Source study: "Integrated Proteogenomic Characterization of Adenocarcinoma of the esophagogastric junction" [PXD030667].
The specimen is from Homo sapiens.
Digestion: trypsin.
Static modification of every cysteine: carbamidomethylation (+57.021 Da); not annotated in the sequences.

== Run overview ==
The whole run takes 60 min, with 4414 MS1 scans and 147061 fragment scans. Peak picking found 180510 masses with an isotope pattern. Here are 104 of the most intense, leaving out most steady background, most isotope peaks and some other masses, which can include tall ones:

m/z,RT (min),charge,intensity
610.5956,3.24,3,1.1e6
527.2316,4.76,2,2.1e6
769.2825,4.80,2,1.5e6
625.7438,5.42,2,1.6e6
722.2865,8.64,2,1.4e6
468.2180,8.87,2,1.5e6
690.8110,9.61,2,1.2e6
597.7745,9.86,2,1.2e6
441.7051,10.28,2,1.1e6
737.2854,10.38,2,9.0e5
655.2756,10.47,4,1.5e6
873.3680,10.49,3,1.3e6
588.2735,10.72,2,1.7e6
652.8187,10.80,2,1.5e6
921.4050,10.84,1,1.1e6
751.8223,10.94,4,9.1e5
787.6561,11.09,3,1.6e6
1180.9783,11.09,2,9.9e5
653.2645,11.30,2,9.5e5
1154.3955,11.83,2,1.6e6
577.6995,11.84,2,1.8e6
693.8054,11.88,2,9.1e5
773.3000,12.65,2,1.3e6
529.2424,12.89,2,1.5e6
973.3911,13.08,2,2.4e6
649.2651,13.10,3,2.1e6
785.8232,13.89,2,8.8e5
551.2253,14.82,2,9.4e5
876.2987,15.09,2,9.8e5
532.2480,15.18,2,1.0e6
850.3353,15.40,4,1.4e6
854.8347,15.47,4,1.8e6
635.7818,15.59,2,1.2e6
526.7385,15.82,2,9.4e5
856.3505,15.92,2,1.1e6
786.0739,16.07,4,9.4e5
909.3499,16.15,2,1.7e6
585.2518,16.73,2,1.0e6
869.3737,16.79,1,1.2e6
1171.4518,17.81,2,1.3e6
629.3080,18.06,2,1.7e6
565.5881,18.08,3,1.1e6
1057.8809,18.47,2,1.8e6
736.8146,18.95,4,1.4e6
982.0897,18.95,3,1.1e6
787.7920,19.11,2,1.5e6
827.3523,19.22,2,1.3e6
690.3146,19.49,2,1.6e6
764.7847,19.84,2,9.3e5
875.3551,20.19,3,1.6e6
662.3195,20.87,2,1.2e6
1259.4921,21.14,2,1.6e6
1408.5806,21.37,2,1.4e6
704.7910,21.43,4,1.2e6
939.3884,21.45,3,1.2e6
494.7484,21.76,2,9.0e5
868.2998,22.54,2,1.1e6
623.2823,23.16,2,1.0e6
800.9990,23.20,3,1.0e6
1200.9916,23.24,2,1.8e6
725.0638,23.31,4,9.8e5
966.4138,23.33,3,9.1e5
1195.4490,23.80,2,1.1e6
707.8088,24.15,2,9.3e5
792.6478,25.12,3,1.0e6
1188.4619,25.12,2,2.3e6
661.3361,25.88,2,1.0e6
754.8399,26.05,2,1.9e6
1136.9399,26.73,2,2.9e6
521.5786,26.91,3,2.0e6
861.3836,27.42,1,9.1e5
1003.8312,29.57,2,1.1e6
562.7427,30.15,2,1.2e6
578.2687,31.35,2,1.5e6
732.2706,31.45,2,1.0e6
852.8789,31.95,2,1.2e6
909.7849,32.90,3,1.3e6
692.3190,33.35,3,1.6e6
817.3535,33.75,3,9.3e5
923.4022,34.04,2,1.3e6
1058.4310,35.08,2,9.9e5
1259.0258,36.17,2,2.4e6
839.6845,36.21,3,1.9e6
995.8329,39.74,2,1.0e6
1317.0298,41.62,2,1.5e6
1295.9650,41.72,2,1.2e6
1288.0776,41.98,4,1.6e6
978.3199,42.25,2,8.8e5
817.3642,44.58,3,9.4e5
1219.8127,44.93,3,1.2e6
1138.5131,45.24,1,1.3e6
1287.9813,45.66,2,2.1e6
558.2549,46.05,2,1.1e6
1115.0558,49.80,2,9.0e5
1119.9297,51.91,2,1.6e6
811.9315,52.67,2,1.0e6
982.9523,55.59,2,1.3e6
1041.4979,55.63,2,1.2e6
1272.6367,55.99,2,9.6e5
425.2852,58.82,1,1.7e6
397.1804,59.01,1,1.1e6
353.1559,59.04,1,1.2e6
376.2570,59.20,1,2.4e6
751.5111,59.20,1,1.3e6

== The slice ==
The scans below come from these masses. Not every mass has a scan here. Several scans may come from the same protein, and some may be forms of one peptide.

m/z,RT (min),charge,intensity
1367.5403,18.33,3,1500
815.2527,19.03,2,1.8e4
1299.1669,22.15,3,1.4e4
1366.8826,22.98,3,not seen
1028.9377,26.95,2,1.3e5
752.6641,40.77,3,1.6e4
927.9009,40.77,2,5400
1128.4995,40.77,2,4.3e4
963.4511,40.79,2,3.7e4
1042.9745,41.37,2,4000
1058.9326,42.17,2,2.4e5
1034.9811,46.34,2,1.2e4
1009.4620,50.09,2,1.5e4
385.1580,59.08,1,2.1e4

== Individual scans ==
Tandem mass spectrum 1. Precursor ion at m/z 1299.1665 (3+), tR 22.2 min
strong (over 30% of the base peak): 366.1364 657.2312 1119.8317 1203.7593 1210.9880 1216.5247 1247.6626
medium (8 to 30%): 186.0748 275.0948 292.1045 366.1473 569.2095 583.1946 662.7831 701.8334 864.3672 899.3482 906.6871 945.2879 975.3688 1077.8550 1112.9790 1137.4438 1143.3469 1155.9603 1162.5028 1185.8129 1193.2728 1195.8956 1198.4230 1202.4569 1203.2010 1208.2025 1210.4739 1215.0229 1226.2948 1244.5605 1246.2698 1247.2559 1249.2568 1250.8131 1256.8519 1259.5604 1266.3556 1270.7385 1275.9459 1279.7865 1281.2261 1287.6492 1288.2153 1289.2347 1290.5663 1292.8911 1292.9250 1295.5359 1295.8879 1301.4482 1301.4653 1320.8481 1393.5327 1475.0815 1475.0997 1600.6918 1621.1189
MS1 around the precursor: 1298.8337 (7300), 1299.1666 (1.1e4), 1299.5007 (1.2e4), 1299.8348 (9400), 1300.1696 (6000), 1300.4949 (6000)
Labelled peaks: -
What it could be: unidentified

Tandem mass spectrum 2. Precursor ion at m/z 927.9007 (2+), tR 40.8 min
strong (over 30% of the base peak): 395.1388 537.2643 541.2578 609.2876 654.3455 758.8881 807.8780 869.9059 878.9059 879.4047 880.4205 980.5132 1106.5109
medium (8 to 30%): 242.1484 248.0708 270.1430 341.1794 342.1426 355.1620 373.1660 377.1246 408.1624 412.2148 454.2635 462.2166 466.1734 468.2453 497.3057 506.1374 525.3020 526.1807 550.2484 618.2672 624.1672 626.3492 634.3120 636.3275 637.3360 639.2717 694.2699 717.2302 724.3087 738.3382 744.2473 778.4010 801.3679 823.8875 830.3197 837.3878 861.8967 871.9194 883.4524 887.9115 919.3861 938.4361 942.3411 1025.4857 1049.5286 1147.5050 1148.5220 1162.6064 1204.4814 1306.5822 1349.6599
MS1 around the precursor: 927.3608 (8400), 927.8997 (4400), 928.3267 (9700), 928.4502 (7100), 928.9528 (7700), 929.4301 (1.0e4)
Labelled peaks: y4+ 462.2166; y5+ +F 609.2876; y6+ +D 724.3087; y7+ +L 837.3878; y8+ +T 938.4361; y9+ +S 1025.4857; y12+ +PNL 1349.6599; b4+ 506.1374; b6+ +PN 717.2302; b7+ +L 830.3197; b4-H3PO4+ 408.1624; b11-H3PO4+ 1148.5220; prec-H3PO4++ 878.9059; prec-NH3++ 919.3861; int(PNLS) 412.2148; int(PNLSTL) 626.3492; prec-H3PO4++ isotope 879.4047
What it could be: {"HS[+79.9663]SNPNLSTLDFGEEK": "leaning", "HSS[+79.9663]NPNLSTLDFGEEK": "doubtful"}
The peaks do not settle the modification site.
Protein: Oxysterol-binding protein-related protein 3 (OSBPL3, Q9H4L5)

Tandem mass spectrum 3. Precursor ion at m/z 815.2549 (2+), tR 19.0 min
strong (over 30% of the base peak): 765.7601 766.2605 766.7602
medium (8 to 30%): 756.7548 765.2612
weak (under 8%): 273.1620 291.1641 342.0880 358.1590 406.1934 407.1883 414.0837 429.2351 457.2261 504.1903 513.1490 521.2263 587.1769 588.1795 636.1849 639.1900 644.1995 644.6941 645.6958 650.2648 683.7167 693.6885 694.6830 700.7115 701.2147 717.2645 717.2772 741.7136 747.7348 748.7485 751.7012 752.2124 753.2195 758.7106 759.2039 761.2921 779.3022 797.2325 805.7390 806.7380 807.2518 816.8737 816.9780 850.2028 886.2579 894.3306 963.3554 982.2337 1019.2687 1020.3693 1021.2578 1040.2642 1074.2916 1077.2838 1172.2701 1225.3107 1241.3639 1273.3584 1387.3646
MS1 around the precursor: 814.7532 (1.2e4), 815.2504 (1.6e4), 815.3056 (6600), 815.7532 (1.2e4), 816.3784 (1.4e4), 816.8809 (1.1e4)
Labelled peaks: -
What it could be: unknown

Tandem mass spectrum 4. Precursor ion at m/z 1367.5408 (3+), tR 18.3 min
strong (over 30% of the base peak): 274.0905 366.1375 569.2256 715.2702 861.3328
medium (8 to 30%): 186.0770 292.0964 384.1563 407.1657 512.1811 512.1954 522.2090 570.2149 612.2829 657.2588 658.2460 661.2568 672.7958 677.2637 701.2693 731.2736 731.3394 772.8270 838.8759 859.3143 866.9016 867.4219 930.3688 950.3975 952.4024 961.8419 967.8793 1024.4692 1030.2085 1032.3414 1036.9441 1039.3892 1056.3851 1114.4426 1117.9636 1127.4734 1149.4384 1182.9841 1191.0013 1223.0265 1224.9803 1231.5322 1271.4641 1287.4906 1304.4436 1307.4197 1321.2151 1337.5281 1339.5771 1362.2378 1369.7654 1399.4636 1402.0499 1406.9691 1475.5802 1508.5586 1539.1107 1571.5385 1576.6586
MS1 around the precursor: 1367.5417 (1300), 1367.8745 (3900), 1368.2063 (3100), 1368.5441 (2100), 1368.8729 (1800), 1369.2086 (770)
Labelled peaks: y5++ 366.1375; y19++ 1182.9841; b7+ 731.2736; b21++ 1191.0013; y8-H3PO4+ 950.3975; y26-H2O++ 1539.1107; b22-H2O++ 1231.5322
What it could be: {"CDPETGACLCLPGFVGSRCQDVCPAGWYGPS[+79.9663]CQTR via the M+2 peak": "doubtful", "CDPETGACLCLPGFVGSRCQDVCPAGWYGPSCQT[+79.9663]R via the M+2 peak": "doubtful", "CDPETGACLCLPGFVGSRCQDVCPAGWYGPS[+79.9663]CQ[+0.9840]TR via the M+1 peak": "doubtful"}
Protein: Multiple epidermal growth factor-like domains protein 6 (MEGF6, O75095), if the peptide is right

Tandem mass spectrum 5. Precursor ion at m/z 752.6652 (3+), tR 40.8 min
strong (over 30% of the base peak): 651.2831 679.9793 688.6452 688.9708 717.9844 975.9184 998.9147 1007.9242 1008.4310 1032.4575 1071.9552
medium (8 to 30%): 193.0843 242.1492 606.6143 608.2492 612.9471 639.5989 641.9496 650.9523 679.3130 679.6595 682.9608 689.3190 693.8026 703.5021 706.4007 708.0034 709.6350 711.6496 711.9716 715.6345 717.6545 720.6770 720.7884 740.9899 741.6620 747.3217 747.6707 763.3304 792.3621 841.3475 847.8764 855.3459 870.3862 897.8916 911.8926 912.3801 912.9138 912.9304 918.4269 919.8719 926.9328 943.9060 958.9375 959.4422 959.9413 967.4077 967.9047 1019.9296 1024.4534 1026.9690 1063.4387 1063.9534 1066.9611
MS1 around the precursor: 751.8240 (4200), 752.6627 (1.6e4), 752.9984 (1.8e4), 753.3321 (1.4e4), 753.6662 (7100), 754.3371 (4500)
Labelled peaks: y2+ +SS 193.0843; y16++ 1007.9242; y17++ +Q 1071.9552; b2+ +IQ 242.1492; b15++ 975.9184; b16++ +I 1032.4575; y16-H3PO4++ 958.9375; y16-H2O++ 998.9147; y17-NH3++ 1063.4387; b8-H2O+ 1024.4534; b14-H3PO4++ 870.3862; b15-H3PO4++ 926.9328; b15-NH3++ 967.4077; b17-H2O++ 1066.9611; y16-H3PO4++ isotope 959.4422; y16-H3PO4++ 2nd isotope 959.9413; y16++ isotope 1008.4310
What it could be: {"IQEFCNLHQS[+79.9663]KEENLISS": "fairly confident"}
Protein: Cytosolic Fe-S cluster assembly factor NUBP1 (NUBP1, P53384)

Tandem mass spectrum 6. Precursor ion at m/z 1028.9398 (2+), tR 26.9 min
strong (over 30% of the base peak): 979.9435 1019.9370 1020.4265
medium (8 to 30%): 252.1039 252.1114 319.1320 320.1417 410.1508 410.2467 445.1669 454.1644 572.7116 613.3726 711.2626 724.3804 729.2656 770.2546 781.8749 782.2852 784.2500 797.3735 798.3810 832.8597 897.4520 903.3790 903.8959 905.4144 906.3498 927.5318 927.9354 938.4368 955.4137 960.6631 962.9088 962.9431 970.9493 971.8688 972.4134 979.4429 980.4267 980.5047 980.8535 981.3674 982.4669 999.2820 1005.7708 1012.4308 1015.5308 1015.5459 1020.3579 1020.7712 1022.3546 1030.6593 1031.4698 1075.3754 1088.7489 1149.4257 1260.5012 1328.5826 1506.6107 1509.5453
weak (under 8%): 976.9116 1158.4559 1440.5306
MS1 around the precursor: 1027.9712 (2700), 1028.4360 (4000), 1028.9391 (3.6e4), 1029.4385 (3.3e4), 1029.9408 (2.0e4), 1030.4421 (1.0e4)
Labelled peaks: y7+ 797.3735; y12+ 1328.5826; y17++ 903.3790; b2+ +NH 252.1114; b4+ +SD 454.1644; b7+ +SST 729.2656; b12+ 1260.5012; y18-H2O++ 962.9088; b7-H2O+ 711.2626; prec-H3PO4++ 979.9435; prec-H2O++ 1019.9370; prec-NH3++ 1020.4265
What it could be: {"NHSDSSTSESEVSSVS[+79.9663]PLK": "tentative", "NHSDSSTSESEVSS[+79.9663]VSPLK": "doubtful", "NHSDSSTSESEVS[+79.9663]SVSPLK": "doubtful"}
The peaks do not settle the modification site.
Protein: Serine/threonine-protein phosphatase 4 regulatory subunit 2 (PPP4R2, Q9NY27)

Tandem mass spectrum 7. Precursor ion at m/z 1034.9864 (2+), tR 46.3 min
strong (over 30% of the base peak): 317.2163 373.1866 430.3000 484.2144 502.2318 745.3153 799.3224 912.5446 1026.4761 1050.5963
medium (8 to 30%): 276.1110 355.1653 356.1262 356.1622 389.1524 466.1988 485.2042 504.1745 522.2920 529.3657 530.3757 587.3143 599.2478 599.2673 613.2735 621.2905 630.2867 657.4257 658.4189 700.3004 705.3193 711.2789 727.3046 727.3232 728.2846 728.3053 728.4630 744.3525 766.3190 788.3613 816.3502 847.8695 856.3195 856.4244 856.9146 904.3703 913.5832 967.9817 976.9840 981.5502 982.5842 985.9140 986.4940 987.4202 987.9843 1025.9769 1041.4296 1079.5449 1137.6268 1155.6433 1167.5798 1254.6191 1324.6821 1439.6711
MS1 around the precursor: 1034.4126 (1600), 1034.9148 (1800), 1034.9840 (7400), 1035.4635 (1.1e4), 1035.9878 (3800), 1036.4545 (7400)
Labelled peaks: y3+ +GLK 317.2163; y4+ +I 430.3000; y5+ +V 529.3657; y6+ +Q 657.4257; y7+ +A 728.4630; y9+ +PS 912.5446; y10+ +S[+79.9663] 1079.5449; y14+ 1439.6711; b3+ +QLM 373.1866; b4+ +E 502.2318; b5+ +Q 630.2867; b6+ +D 745.3153; b7+ +A 816.3502; b3-NH3+ 356.1622; b4-H2O+ 484.2144; b4-NH3+ 485.2042; b6-H2O+ 727.3046; b6-NH3+ 728.2846; b7-NH3+ 799.3224; a7+ 788.3613; prec-H2O++ 1025.9769; int(MEQD) 504.1745; prec-H2O++ isotope 1026.4761
What it could be: {"QLMEQDASSS[+79.9663]PSAQVIGLK": "fairly confident"}
Protein: Oxysterol-binding protein-related protein 3 (OSBPL3, Q9H4L5)

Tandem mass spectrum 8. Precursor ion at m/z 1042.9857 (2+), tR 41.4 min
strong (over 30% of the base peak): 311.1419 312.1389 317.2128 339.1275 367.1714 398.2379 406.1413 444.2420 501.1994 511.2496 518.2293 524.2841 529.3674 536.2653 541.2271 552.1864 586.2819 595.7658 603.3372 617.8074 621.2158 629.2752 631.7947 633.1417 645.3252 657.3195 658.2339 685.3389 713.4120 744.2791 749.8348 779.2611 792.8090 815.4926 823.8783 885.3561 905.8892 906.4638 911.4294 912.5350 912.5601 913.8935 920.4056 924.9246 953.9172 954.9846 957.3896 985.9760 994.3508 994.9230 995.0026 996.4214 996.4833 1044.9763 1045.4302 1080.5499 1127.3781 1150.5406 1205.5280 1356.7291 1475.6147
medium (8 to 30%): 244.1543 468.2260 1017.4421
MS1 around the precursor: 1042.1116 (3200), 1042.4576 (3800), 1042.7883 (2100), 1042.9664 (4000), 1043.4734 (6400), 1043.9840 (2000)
Against scan 7, this peptide measures about 16.00 Da heavier. The peaks in common include that scan's y3+, y5+ and y9+. Shifted by that mass: scan 7's b4+ to 518.2293.
Labelled peaks: y3+ +GLK 317.2128; y5+ +VI 529.3674; y8+ +SAQ 815.4926; y9+ +P 912.5601; b4+ 518.2293; y17-NH3++ 913.8935; b4-NH3+ 501.1994; b6-NH3+ 744.2791
What it could be: {"QLM[+15.9949]EQDASSS[+79.9663]PSAQVIGLK": "tentative", "QLM[+15.9949]EQDAS[+79.9663]SSPSAQVIGLK": "doubtful", "QLM[+15.9949]EQDASS[+79.9663]SPSAQVIGLK": "doubtful"}
The peaks do not settle the modification site.
Protein: Oxysterol-binding protein-related protein 3 (OSBPL3, Q9H4L5)

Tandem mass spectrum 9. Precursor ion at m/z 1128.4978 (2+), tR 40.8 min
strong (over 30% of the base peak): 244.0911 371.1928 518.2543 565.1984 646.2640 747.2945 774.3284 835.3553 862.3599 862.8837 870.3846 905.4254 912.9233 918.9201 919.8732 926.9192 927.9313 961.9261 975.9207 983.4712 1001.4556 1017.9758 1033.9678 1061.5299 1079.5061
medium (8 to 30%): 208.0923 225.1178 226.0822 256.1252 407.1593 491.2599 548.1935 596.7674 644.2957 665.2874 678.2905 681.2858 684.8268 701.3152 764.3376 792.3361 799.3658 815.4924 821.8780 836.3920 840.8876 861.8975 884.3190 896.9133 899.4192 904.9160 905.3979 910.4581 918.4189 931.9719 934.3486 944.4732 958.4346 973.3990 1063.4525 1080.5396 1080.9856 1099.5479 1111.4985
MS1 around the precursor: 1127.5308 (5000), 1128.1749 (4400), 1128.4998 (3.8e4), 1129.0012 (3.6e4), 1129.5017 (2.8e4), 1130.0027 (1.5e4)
Labelled peaks: b3+ +IQE 371.1928; b4+ +F 518.2543; b5+ +C 678.2905; b6+ +N 792.3361; b7+ +L 905.4254; b13++ 862.3599; b15++ +NL 975.9207; y17-NH3++ 1063.4525; b6-H2O+ 774.3284; b14-H3PO4++ 870.3846; b15-H3PO4++ 926.9192; b16-H3PO4++ 983.4712; a6+ 764.3376; prec-H3PO4++ 1079.5061
What it could be: {"IQEFCNLHQS[+79.9663]KEENLISS": "confident"}
Protein: Cytosolic Fe-S cluster assembly factor NUBP1 (NUBP1, P53384)

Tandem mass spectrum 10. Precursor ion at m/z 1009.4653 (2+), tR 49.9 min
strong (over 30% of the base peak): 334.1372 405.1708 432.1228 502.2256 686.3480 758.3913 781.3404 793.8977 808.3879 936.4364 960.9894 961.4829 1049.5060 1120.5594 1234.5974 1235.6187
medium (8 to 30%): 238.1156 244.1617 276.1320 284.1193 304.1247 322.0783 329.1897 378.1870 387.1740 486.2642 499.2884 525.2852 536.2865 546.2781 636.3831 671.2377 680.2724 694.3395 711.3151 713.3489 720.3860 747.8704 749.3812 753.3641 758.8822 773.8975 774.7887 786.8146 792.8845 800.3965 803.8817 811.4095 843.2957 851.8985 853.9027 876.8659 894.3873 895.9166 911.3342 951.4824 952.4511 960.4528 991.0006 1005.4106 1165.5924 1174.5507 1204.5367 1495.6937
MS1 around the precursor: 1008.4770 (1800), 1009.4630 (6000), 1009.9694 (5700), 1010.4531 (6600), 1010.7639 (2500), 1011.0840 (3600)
Labelled peaks: y2+ +PK 244.1617; y6+ 694.3395; y8+ +GG 808.3879; y9+ +Q 936.4364; y10+ +I 1049.5060; y11+ +A 1120.5594; y12+ +N 1234.5974; y15++ +PAI 758.3913; y16++ +A 793.8977; b3+ +T[+79.9663]YS 432.1228; b6+ +APA 671.2377; y15-H2O++ 749.3812; b3-H3PO4+ 334.1372; b4-H3PO4+ 405.1708; b5-H3PO4+ 502.2256; b7-H3PO4+ 686.3480; b8-H3PO4+ 800.3965
What it could be: {"T[+79.9663]YSAPAINAIQGGSFESPK": "tentative", "TYS[+79.9663]APAINAIQGGSFESPK": "tentative"}
The peaks do not settle the modification site.
Protein: Oxysterol-binding protein-related protein 3 (OSBPL3, Q9H4L5)

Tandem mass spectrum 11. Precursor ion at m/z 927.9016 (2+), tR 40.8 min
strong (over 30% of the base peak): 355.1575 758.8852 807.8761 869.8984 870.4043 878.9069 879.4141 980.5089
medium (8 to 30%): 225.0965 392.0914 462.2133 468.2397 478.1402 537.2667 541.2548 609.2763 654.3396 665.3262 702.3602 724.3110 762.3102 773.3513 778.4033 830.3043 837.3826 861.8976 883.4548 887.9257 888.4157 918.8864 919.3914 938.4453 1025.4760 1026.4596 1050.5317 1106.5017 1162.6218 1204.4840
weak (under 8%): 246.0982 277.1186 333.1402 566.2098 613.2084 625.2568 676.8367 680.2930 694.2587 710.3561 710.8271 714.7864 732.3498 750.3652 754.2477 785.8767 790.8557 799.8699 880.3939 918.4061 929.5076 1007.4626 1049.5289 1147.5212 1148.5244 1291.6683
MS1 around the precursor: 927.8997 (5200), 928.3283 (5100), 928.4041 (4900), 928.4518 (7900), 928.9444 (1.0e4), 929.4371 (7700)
Labelled peaks: y4+ 462.2133; y5+ +F 609.2763; y6+ +D 724.3110; y7+ +L 837.3826; y8+ +T 938.4453; y9+ +S 1025.4760; y13++ 732.3498; b2+ +HS 225.0965; b3+ +S[+79.9663] 392.0914; b7+ 830.3043; y9-H2O+ 1007.4626; b11-H3PO4+ 1148.5244; prec-H3PO4++ 878.9069; prec-H2O++ 918.8864; prec-NH3++ 919.3914
What it could be: {"HSS[+79.9663]NPNLSTLDFGEEK": "confident"}
Protein: Oxysterol-binding protein-related protein 3 (OSBPL3, Q9H4L5)

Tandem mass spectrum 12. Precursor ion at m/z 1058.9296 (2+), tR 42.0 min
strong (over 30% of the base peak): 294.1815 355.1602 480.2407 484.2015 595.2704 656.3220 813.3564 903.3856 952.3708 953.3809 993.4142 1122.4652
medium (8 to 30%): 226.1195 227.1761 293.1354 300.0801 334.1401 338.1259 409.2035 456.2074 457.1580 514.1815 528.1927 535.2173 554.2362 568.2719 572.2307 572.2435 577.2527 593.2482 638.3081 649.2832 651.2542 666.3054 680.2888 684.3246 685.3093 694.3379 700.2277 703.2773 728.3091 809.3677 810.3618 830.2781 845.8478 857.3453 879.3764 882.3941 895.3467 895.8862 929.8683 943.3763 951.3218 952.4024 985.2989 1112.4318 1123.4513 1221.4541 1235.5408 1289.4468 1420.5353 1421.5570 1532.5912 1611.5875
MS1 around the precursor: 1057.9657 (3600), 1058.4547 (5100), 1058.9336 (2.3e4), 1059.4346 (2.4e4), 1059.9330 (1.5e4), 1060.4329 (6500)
Labelled peaks: y2+ +FK 294.1815; y3+ +D 409.2035; y4+ +A 480.2407; y5+ +D 595.2704; y6+ +V 694.3379; y7+ +D 809.3677; y12+ 1420.5353; y16++ 952.3708; b5+ 568.2719; y5-H2O+ 577.2527; y9-H3PO4+ 993.4142; y10-H3PO4+ 1122.4652; y11-H3PO4+ 1235.5408; y13-NH3+ 1532.5912; y15-NH3++ 895.3467; y16-H3PO4++ 903.3856; y16-H2O++ 943.3763; b6-NH3+ 680.2888; int(PQ) 226.1195; int(ADF) 334.1401; int(PQE) 355.1602; int(PQEE) 484.2015
What it could be: {"NVPQEESLEDS[+79.9663]DVDADFK": "confident"}
Protein: Importin subunit alpha-4 (KPNA3, O00505)

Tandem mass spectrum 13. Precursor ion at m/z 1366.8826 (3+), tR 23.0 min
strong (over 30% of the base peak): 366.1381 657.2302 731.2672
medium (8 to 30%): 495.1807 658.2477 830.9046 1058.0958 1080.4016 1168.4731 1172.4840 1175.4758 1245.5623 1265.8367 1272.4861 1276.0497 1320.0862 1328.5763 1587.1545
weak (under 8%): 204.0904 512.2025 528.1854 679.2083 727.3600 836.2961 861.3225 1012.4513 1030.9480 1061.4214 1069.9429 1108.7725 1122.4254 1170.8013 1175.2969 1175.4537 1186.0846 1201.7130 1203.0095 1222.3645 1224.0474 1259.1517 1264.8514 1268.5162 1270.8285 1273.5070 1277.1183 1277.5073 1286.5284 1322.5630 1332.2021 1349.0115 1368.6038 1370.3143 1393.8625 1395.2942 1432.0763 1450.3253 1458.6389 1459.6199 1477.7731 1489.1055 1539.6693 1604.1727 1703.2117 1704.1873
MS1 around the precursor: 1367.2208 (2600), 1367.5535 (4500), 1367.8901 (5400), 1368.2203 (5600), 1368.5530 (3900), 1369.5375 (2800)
Labelled peaks: y17++ 1061.4214; b7+ 731.2672; b11+ 1277.5073; y10-H2O+ 1273.5070; y25-NH3++ 1459.6199
What it could be: {"CDPETGACLCLPGFVGSRCQDVCPAGWY[+79.9663]GPSCQTR": "doubtful", "CDPETGACLCLPGFVGS[+79.9663]RCQDVCPAGWYGPSCQTR": "doubtful", "CDPETGACLCLPGFVGSRCQDVCPAGWYGPS[+79.9663]CQTR": "doubtful"}
The peaks do not settle the modification site.
Protein: Multiple epidermal growth factor-like domains protein 6 (MEGF6, O75095), if the peptide is right

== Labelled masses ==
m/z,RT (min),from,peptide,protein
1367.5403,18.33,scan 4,CDPETGACLCLPGFVGSRCQDVCPAGWYGPS[+79.9663]CQTR via the M+2 peak (only a guess),"MEGF6, if the peptide is right"
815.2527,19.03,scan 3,unknown,-
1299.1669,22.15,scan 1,unknown,-
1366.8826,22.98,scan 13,CDPETGACLCLPGFVGSRCQDVCPAGWY[+79.9663]GPSCQTR (only a guess),"MEGF6, if the peptide is right"
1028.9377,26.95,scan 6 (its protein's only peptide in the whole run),NHSDSSTSESEVSSVS[+79.9663]PLK (site uncertain),PPP4R2 (rests on one peptide)
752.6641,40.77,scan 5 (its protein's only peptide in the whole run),IQEFCNLHQS[+79.9663]KEENLISS,NUBP1 (rests on one peptide)
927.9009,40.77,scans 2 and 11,HSS[+79.9663]NPNLSTLDFGEEK,OSBPL3
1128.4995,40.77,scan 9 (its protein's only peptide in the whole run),IQEFCNLHQS[+79.9663]KEENLISS,NUBP1 (rests on one peptide)
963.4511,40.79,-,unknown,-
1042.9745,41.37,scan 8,QLM[+15.9949]EQDASSS[+79.9663]PSAQVIGLK (site uncertain),OSBPL3
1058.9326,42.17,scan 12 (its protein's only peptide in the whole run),NVPQEESLEDS[+79.9663]DVDADFK,KPNA3 (rests on one peptide)
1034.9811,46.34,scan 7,QLMEQDASSS[+79.9663]PSAQVIGLK,OSBPL3
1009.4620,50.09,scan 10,T[+79.9663]YSAPAINAIQGGSFESPK (site uncertain),OSBPL3
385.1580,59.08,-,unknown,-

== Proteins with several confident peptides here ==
- Scans 2, 7, 8, 10 and 11: 3 peptides of Oxysterol-binding protein-related protein 3 (OSBPL3, Q9H4L5). These scans cover residues 249-267, 302-317 and 363-381 of its 887 residues.